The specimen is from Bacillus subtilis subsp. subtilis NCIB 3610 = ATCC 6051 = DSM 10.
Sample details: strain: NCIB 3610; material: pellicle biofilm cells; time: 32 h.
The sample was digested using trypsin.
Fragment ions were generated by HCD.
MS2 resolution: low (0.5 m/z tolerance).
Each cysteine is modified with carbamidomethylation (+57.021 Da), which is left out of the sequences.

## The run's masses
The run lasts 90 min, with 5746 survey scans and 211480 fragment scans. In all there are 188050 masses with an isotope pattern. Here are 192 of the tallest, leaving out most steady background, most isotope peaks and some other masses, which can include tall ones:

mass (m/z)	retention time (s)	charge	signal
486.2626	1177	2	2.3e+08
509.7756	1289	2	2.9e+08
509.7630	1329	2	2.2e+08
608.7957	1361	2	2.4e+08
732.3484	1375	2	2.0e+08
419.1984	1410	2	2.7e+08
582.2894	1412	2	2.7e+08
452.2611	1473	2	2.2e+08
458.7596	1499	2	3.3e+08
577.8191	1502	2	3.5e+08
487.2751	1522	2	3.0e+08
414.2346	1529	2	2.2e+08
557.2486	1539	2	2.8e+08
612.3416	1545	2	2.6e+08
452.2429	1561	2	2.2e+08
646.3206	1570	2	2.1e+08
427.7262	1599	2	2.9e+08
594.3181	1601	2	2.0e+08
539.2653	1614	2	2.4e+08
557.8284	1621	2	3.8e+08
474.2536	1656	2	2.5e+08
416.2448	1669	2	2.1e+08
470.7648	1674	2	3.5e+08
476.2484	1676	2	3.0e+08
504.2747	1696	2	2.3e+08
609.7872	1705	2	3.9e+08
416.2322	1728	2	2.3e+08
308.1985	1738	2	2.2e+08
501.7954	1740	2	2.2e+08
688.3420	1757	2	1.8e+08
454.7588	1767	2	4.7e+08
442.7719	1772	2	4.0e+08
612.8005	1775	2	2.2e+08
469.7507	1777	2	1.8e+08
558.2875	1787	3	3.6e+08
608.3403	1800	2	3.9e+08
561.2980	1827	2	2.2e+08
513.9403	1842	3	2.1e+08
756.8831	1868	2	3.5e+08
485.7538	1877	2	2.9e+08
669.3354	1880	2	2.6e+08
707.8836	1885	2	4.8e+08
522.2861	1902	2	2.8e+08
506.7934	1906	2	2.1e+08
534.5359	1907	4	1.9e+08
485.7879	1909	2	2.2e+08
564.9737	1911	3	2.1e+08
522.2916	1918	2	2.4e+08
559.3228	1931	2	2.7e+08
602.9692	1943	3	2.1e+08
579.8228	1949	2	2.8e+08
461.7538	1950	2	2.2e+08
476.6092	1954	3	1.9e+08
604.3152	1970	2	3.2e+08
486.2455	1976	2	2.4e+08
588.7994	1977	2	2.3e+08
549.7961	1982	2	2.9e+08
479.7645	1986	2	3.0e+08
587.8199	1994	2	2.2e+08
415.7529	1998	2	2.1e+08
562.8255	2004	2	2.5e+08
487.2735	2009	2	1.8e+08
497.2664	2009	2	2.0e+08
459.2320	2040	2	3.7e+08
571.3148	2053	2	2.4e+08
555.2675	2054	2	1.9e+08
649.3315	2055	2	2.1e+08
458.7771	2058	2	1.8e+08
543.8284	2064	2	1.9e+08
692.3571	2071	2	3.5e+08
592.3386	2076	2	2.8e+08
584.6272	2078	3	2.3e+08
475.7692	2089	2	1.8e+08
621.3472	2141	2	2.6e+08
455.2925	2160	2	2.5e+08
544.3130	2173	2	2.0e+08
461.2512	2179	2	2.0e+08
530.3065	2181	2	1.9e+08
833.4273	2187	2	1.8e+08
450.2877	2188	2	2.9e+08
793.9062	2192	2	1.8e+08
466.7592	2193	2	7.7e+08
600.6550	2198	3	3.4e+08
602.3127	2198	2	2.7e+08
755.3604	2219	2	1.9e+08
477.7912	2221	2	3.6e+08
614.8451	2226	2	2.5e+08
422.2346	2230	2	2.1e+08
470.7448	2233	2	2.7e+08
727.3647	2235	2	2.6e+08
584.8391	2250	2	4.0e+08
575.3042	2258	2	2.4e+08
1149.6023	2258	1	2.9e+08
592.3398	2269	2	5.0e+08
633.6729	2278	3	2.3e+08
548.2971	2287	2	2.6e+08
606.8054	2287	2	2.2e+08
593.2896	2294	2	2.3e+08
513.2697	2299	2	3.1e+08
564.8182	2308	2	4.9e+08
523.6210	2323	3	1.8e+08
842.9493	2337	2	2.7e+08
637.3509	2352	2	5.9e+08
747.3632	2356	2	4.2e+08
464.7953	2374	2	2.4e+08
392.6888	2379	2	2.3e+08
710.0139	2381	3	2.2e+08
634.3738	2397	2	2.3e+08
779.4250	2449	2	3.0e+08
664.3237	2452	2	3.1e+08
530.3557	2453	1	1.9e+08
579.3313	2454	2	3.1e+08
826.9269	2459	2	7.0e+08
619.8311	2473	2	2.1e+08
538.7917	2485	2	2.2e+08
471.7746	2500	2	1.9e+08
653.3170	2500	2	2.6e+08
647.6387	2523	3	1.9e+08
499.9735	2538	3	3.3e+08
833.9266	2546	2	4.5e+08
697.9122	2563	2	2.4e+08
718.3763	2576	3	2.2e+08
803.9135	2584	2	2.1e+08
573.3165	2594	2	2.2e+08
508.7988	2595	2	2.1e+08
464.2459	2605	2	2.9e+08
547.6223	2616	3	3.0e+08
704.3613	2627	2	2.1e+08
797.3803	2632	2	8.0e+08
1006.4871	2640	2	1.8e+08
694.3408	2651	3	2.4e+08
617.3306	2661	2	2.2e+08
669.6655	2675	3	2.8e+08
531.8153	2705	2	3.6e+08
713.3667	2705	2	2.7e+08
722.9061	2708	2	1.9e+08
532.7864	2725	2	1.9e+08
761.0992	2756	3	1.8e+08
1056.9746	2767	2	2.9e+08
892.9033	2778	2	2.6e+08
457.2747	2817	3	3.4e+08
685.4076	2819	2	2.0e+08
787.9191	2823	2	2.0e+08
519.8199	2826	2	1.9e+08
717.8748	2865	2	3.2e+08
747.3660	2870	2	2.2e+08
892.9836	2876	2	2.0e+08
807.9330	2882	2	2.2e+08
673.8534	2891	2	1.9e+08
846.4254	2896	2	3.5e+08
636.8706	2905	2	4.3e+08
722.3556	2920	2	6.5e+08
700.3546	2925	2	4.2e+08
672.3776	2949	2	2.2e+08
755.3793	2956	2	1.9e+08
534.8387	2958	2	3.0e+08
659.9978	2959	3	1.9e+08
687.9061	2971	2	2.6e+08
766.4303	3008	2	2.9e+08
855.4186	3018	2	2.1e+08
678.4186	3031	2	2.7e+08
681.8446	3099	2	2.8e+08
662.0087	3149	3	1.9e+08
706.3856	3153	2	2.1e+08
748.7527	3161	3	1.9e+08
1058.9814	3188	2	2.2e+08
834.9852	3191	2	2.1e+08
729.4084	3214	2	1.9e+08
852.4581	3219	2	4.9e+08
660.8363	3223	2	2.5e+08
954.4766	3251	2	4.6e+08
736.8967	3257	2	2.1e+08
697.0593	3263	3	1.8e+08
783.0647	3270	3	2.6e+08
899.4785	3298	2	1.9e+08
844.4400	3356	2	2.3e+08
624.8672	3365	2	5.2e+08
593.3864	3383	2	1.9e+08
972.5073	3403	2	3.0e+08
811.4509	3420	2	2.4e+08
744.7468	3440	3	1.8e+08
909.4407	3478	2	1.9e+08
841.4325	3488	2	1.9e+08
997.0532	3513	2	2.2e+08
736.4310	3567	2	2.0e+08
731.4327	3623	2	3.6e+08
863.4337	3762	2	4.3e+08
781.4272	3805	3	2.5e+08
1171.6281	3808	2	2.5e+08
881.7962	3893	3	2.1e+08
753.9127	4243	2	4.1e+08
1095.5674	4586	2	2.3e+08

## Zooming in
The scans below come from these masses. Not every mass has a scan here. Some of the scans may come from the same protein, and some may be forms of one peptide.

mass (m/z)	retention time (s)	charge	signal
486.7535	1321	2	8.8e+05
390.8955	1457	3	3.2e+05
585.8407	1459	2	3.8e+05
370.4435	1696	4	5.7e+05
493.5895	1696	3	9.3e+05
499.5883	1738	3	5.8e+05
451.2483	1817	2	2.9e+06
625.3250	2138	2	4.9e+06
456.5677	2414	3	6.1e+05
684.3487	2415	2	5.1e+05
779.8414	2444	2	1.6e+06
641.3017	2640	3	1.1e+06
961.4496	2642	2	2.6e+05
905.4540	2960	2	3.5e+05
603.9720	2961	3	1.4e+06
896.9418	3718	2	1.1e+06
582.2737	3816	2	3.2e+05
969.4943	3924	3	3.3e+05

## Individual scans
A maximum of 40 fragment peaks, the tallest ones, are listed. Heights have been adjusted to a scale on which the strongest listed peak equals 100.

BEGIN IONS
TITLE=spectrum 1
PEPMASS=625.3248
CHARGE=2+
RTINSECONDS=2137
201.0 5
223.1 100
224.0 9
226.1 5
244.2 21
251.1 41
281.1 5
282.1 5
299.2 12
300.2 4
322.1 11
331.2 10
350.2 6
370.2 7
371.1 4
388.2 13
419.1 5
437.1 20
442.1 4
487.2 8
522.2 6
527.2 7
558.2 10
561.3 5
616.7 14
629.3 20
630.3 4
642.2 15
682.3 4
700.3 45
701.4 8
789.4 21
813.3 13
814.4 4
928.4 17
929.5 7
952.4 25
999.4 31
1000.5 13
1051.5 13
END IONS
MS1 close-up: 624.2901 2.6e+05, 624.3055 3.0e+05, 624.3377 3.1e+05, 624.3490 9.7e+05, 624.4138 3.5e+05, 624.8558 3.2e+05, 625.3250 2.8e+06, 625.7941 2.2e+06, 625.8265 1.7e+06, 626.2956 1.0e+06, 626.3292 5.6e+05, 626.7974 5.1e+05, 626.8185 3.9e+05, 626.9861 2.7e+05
What it could be:
- SYADIAAAVGSPK (confident, 99%)
Source protein: Methylated-DNA--protein-cysteine methyltransferase, constitutive (ogt, P11742)
Labelled peaks: 244.2 is y2 | 331.2 is y3 | 388.2 is y4 | 487.2 is y5 | 558.2 is y6 | 629.3 is y7 | 700.3 is y8 | 813.3 is y9 | 928.4 is y10 | 999.4 is y11 | 251.1 is b2 | 322.1 is b3 | 437.1 is b4 | 226.1 is y2-H2O | 370.2 is y4-H2O | 682.3 is y8-H2O | 419.1 is b4-H2O | 223.1 is a2 | 522.2 is a5 | 630.3 is y7 M+1 | 701.4 is y8 M+1 | 814.4 is y9 M+1 | 929.5 is y10 M+1 | 1000.5 is y11 M+1

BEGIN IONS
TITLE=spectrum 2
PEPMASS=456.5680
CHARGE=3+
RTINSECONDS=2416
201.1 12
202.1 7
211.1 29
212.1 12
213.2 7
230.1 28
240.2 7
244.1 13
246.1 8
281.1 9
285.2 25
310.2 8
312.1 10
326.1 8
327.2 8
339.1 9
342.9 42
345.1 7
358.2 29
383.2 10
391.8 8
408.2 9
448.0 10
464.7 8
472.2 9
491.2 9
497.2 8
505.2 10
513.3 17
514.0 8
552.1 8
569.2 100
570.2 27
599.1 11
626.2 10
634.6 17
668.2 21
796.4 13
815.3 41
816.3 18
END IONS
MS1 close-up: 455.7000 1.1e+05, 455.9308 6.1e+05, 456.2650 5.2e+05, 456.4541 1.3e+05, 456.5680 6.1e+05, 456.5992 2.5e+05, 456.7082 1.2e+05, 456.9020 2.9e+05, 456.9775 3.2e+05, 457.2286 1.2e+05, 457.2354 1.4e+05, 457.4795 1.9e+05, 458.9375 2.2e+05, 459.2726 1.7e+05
What it could be:
- NDLPIFVPCHR (confident, 99%)
Source protein: Methylated-DNA--protein-cysteine methyltransferase, constitutive (ogt, P11742)
Labelled peaks: 312.1 is y2 | 472.2 is y3 | 569.2 is y4 | 285.2 is y4++ | 668.2 is y5 | 815.3 is y6 | 408.2 is y6++ | 464.7 is y7++ | 513.3 is y8++ | 230.1 is b2 | 552.1 is y4-NH3 | 342.9 is y8+++ or b3 | 570.2 is y4 M+1 | 816.3 is y6 M+1

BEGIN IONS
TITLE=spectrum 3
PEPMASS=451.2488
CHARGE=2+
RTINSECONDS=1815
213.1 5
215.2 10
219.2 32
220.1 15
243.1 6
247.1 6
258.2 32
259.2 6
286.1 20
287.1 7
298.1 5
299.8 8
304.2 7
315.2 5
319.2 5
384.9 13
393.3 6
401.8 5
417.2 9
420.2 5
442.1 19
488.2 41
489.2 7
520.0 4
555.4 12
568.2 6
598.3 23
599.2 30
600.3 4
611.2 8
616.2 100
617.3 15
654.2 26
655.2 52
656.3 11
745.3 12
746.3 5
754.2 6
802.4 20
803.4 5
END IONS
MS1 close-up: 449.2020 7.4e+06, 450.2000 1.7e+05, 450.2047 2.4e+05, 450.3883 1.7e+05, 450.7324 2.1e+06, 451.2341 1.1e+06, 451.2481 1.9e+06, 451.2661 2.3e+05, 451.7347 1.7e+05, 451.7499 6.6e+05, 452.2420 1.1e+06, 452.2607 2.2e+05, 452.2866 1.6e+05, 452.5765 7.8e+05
What it could be:
- VWQALER (confident, 99%)
Source protein: Methylated-DNA--protein-cysteine methyltransferase, constitutive (ogt, P11742)
Labelled peaks: 304.2 is y2 | 417.2 is y3 | 488.2 is y4 | 616.2 is y5 | 802.4 is y6 | 401.8 is y6++ | 286.1 is b2 | 598.3 is b5 | 599.2 is y5-NH3 | 299.8 is y5-H2O++ | 258.2 is a2 | 442.1 is parent-H2O++ | 489.2 is y4 M+1 | 600.3 is y5-NH3 M+1 | 617.3 is y5 M+1 | 803.4 is y6 M+1

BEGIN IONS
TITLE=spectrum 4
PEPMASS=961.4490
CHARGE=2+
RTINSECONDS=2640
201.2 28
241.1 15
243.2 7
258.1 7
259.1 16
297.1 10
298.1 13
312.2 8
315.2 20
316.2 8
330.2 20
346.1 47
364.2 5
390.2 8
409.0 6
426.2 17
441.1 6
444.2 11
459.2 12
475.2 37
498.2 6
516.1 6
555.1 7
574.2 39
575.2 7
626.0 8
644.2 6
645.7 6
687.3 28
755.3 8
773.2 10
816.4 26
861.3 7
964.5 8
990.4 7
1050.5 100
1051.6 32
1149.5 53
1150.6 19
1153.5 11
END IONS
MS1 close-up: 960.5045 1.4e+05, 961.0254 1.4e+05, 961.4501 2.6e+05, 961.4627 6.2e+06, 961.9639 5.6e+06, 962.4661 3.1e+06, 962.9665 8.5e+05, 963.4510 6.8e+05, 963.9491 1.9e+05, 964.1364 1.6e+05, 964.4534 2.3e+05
What it could be:
- FNQLEHYESAAFFYR (fairly confident, 85%)
Source protein: Response regulator aspartate phosphatase J (rapJ, O34327)
Labelled peaks: 861.3 is y7 | 990.4 is y8 | 1153.5 is y9 | 390.2 is b3 | 475.2 is a4

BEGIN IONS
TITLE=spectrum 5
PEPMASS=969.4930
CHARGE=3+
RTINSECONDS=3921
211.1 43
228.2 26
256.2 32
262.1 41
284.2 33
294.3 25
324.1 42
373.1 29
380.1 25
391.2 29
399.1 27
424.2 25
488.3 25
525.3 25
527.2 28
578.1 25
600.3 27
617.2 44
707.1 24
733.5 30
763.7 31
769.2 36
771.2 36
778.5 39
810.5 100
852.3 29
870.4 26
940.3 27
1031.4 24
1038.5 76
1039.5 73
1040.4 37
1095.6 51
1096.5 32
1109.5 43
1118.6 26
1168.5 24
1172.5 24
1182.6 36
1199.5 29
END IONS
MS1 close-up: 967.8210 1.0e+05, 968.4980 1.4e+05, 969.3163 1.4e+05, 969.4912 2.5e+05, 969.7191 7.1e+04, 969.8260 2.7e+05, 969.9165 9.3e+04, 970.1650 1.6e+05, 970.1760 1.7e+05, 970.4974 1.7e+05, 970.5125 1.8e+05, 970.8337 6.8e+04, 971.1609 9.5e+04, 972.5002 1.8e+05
What it could be:
- LIHELYLGSGDLNVLTECFDLLESR (fairly confident, 90%)
Source protein: Response regulator aspartate phosphatase J (rapJ, O34327)
Labelled peaks: 262.1 is y2 | 391.2 is y3 | 617.2 is y5 | 1039.5 is y8 | 1168.5 is y9 | 870.4 is b16++ | 373.1 is y3-H2O | 810.5 is b15-H2O++ | 600.3 is y5-NH3 or b11++ | 1040.4 is y8 M+1

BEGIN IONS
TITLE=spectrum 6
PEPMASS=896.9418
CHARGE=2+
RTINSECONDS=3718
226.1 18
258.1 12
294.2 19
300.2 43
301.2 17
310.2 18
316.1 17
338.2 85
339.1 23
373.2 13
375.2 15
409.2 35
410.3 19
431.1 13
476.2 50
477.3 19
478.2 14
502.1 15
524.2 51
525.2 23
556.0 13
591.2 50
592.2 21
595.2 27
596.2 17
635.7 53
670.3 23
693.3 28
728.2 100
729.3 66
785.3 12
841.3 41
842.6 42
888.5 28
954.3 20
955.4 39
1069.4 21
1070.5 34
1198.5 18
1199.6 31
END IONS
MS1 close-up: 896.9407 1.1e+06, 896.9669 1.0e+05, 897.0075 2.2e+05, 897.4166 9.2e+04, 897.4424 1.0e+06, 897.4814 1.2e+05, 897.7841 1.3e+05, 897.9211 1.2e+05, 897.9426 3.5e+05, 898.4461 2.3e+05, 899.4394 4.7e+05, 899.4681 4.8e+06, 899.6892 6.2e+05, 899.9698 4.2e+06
What it could be:
- [Gln->pyro-Glu]-QLLADAEDLLHDTAER (confident, 99%)
Source protein: Response regulator aspartate phosphatase J (rapJ, O34327)
Labelled peaks: 375.2 is y3 | 476.2 is y4 | 591.2 is y5 | 728.2 is y6 | 841.3 is y7 | 954.3 is y8 | 1069.4 is y9 | 1198.5 is y10 | 635.7 is y11++ | 785.3 is y14++ | 338.2 is b3 | 409.2 is b4 | 524.2 is b5 | 595.2 is b6 | 310.2 is a3 | 477.3 is y4 M+1 | 525.2 is b5 M+1 | 592.2 is y5 M+1

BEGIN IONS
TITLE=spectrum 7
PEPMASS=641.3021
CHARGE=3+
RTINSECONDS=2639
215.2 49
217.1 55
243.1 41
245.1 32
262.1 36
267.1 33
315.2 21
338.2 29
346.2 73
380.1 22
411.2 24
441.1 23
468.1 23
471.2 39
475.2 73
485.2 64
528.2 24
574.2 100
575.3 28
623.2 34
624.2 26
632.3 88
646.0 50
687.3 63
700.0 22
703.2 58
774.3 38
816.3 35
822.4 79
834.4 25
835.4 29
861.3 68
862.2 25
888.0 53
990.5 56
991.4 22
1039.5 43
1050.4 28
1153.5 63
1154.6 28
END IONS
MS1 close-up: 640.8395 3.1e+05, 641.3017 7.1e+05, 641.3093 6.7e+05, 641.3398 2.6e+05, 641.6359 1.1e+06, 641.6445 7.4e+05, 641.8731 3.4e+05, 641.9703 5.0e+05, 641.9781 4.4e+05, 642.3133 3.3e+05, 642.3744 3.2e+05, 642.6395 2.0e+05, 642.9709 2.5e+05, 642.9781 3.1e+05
Same neutral mass as scan 4, in a different charge state and at about the same time. Recurring here: scan 4's y7, y8 and y9.
What it could be:
- FNQLEHYESAAFFYR (confident, 99%)
Source protein: Response regulator aspartate phosphatase J (rapJ, O34327)
Labelled peaks: 338.2 is y2 | 485.2 is y3 | 703.2 is y5 | 774.3 is y6 | 861.3 is y7 | 990.5 is y8 | 1153.5 is y9 | 888.0 is y14++ | 262.1 is b2 | 468.1 is y3-NH3 or y11-H2O+++ | 632.3 is y4 or b5 | 646.0 is y10++ or b11++ | 862.2 is y7 M+1 | 991.4 is y8 M+1 | 1154.6 is y9 M+1

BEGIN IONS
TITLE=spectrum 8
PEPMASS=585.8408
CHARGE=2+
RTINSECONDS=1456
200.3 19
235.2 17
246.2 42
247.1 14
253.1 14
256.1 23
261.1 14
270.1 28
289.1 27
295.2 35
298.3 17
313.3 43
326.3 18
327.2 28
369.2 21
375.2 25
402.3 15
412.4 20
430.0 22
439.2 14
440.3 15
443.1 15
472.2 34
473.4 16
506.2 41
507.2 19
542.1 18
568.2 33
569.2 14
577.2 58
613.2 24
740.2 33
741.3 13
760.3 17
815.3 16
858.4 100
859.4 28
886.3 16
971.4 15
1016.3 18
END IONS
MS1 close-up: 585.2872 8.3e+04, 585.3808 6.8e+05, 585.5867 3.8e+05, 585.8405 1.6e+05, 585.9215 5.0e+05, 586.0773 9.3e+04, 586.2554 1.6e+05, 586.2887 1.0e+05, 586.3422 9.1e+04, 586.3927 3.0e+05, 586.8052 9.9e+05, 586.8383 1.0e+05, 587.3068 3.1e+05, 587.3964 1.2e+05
What it could be:
- AKIPSEEVAVK (fairly confident, 85%)
Source protein: Response regulator aspartate phosphatase J (rapJ, O34327)
Labelled peaks: 246.2 is y2 | 858.4 is y8 | 430.0 is y8++ | 971.4 is y9 | 200.3 is b2 | 313.3 is b3 | 295.2 is b3-H2O | 577.2 is parent-H2O++ | 859.4 is y8 M+1

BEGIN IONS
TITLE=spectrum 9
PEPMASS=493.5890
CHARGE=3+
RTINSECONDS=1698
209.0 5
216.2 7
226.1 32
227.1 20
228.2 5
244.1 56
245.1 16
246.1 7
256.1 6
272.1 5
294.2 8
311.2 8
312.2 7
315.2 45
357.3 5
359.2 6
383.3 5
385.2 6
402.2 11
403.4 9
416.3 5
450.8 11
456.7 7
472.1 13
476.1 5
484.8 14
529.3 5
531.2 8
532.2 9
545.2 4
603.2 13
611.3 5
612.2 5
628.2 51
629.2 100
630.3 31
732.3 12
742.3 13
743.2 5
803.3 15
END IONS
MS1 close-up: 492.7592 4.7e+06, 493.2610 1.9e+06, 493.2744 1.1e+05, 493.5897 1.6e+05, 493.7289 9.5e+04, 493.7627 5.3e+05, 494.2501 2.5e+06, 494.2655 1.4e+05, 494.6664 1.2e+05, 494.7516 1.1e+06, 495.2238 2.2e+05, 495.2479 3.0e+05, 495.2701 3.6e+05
What it could be:
- ALTHLCSALEHAR (fairly confident, 90%)
Source protein: Response regulator aspartate phosphatase J (rapJ, O34327)
Labelled peaks: 472.1 is y8++ | 315.2 is y8+++

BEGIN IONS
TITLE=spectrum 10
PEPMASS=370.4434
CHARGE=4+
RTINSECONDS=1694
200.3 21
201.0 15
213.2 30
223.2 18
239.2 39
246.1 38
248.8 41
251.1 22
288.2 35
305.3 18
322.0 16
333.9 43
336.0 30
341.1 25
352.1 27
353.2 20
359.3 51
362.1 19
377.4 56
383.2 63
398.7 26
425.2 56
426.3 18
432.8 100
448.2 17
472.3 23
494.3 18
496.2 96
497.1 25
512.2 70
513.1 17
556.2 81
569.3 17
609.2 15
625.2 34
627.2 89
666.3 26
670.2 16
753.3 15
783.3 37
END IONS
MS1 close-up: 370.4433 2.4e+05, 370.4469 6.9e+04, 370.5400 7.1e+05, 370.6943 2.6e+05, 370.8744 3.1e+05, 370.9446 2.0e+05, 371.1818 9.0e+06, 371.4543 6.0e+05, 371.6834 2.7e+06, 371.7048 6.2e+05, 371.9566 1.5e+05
What it could be:
- ALTHLCSALEHAR (confident, 99%)
Source protein: Response regulator aspartate phosphatase J (rapJ, O34327)
Labelled peaks: 246.1 is y2 | 383.2 is y3 | 512.2 is y4 | 625.2 is y5 | 472.3 is y8++ | 398.7 is y10+++ | 494.3 is y4-H2O | 783.3 is y7 or b7 | 513.1 is y4 M+1

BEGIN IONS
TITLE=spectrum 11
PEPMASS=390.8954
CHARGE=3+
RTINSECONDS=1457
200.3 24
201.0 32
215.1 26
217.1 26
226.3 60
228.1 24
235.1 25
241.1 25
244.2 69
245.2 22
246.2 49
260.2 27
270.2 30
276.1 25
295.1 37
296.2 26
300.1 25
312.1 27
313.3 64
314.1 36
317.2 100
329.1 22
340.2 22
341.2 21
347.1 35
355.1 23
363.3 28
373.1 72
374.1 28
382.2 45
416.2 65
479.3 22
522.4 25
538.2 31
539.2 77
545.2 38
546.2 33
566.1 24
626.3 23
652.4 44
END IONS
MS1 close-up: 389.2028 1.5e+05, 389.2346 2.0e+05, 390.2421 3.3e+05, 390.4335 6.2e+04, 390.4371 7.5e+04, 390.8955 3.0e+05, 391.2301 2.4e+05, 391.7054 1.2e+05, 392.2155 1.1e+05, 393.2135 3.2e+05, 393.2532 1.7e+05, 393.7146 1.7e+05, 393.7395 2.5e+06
What it could be:
- AKIPSEEVAVK (confident, 99%)
Source protein: Response regulator aspartate phosphatase J (rapJ, O34327)
Labelled peaks: 246.2 is y2 | 317.2 is y3 | 416.2 is y4 | 545.2 is y5 | 313.3 is b3 | 626.3 is b6 | 228.1 is y2-H2O | 300.1 is y3-NH3 | 479.3 is b5-H2O

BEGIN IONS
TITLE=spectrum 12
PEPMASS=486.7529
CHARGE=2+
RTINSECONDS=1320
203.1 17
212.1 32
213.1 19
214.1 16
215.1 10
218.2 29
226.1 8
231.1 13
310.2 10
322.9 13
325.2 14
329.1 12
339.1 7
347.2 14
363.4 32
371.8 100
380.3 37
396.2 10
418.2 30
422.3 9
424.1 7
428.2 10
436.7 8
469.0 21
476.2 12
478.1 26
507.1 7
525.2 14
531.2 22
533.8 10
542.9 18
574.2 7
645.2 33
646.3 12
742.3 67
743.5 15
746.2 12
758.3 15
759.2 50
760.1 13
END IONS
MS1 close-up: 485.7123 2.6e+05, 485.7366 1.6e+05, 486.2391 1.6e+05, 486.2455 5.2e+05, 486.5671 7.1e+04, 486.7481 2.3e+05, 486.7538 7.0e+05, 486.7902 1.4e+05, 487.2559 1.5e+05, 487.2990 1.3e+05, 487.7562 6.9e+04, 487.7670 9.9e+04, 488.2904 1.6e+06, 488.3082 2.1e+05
What it could be:
- ETPNLAEAK (confident, 99%)
Source protein: Methylated-DNA--protein-cysteine methyltransferase, constitutive (ogt, P11742)
Labelled peaks: 218.2 is y2 | 347.2 is y3 | 418.2 is y4 | 531.2 is y5 | 645.2 is y6 | 742.3 is y7 | 371.8 is y7++ | 422.3 is y8++ | 231.1 is b2 | 329.1 is y3-H2O | 424.1 is b4-H2O | 203.1 is a2 | 646.3 is y6 M+1 | 743.5 is y7 M+1

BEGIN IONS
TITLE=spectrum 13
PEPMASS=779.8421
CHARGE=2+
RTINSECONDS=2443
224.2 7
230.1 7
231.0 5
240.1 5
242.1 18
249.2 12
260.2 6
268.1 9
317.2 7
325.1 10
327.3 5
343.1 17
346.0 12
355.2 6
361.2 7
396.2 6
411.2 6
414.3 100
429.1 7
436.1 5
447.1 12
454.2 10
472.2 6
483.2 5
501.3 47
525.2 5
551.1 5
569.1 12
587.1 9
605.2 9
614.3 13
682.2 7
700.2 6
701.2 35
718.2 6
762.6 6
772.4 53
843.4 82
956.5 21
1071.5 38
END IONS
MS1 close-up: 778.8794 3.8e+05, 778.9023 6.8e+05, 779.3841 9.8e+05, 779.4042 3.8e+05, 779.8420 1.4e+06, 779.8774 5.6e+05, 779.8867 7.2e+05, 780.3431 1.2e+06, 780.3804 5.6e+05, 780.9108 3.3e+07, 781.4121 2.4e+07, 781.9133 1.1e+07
What it could be:
- SAAEWEDDMYLTK (fairly confident, 85%)
Source protein: Response regulator aspartate phosphatase J (rapJ, O34327)
Labelled peaks: 361.2 is y3 | 701.2 is y11++ | 343.1 is y3-H2O

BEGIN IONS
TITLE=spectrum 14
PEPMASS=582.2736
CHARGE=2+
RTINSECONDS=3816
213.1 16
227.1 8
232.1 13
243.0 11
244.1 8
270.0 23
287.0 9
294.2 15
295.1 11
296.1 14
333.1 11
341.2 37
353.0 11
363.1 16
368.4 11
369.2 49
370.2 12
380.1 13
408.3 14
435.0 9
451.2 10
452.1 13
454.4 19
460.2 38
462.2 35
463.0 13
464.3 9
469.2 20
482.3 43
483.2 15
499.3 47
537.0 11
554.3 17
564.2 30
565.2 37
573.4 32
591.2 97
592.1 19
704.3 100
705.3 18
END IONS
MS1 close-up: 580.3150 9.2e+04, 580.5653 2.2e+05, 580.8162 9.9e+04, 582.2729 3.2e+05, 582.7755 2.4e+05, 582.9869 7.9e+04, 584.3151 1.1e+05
What it could be: none found

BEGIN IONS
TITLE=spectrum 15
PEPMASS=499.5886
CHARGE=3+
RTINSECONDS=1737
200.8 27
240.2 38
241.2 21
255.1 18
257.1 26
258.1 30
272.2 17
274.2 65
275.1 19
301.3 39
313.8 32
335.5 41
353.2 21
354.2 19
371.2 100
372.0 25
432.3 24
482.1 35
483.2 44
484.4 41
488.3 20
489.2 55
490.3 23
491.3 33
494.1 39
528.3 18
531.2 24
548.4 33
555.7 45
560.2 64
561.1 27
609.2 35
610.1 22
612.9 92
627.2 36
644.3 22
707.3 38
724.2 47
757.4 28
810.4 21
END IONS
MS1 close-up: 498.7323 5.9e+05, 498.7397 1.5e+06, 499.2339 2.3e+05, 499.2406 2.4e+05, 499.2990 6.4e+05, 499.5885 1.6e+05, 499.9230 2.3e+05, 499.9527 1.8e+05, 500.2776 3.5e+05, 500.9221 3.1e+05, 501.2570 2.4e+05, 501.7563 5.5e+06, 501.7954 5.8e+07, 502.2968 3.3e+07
What it could be:
- QQLQEYFAGERK (confident, 99%)
Source protein: Methylated-DNA--protein-cysteine methyltransferase, constitutive (ogt, P11742)
Labelled peaks: 432.3 is y3 | 489.2 is y4 | 560.2 is y5 | 707.3 is y6 | 257.1 is b2 | 627.2 is b5 | 353.2 is b3-NH3 | 609.2 is b5-H2O | 490.3 is y4 M+1 | 561.1 is y5 M+1

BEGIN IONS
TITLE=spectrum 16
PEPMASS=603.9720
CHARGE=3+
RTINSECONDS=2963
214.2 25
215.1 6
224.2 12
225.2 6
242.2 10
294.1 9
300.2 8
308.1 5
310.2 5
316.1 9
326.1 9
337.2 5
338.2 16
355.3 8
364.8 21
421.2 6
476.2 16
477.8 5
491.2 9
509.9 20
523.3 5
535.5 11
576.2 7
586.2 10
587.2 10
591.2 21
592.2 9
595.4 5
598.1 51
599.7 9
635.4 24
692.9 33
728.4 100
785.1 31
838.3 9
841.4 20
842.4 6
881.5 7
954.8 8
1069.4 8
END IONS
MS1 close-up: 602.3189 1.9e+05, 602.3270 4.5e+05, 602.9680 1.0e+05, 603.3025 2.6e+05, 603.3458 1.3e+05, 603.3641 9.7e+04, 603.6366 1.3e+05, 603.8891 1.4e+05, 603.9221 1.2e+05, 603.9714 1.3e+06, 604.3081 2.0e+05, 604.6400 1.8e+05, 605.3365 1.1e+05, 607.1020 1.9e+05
Against scan 6, this peptide measures about 17.03 Da heavier. Shared peaks include scan 6's y4, y5, y7, y9, y11++ and y14++. Shifted by that mass: scan 6's b3 to 355.3.
What it could be:
- QLLADAEDLLHDTAER (confident, 99%)
Source protein: Response regulator aspartate phosphatase J (rapJ, O34327)
Labelled peaks: 476.2 is y4 | 591.2 is y5 | 364.8 is y6++ | 841.4 is y7 | 421.2 is y7++ | 477.8 is y8++ | 1069.4 is y9 | 535.5 is y9++ | 599.7 is y10++ | 635.4 is y11++ | 692.9 is y12++ | 785.1 is y14++ | 242.2 is b2 | 355.3 is b3 | 224.2 is b2-H2O | 337.2 is b3-H2O | 338.2 is b3-NH3 | 523.3 is b5-H2O | 595.4 is b6-NH3 | 838.3 is b8-H2O | 214.2 is a2 | 728.4 is y13++ or y6 | 598.1 is parent-H2O+++ | 592.2 is y5 M+1 | 842.4 is y7 M+1

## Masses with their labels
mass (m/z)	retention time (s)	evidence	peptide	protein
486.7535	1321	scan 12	ETPNLAEAK	ogt
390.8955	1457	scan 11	AKIPSEEVAVK	rapJ
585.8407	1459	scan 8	AKIPSEEVAVK	rapJ
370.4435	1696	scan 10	ALTHLCSALEHAR	rapJ
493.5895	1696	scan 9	ALTHLCSALEHAR	rapJ
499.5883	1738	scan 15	QQLQEYFAGERK	ogt
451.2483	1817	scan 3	VWQALER	ogt
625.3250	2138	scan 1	SYADIAAAVGSPK	ogt
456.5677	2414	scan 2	NDLPIFVPCHR	ogt
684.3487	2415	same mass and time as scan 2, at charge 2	NDLPIFVPCHR	ogt
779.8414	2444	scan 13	SAAEWEDDMYLTK	rapJ
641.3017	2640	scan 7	FNQLEHYESAAFFYR	rapJ
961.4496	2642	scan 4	FNQLEHYESAAFFYR	rapJ
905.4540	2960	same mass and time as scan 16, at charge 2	QLLADAEDLLHDTAER	rapJ
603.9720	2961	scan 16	QLLADAEDLLHDTAER	rapJ
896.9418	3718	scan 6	[Gln->pyro-Glu]-QLLADAEDLLHDTAER	rapJ
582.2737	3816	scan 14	unassigned	-
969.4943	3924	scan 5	LIHELYLGSGDLNVLTECFDLLESR	rapJ

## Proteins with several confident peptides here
- Scans 1, 2, 3, 12 and 15: 5 peptides of Methylated-DNA--protein-cysteine methyltransferase, constitutive (ogt, P11742). These scans cover residues 47-67, 84-90, 98-110 and 122-132 of its 165 residues.
- Scans 4, 5, 6, 7, 8, 9, 10, 11, 13 and 16: 6 peptides of Response regulator aspartate phosphatase J (rapJ, O34327). These scans cover residues 3-13, 199-211, 288-300 and 303-358 of its 373 residues.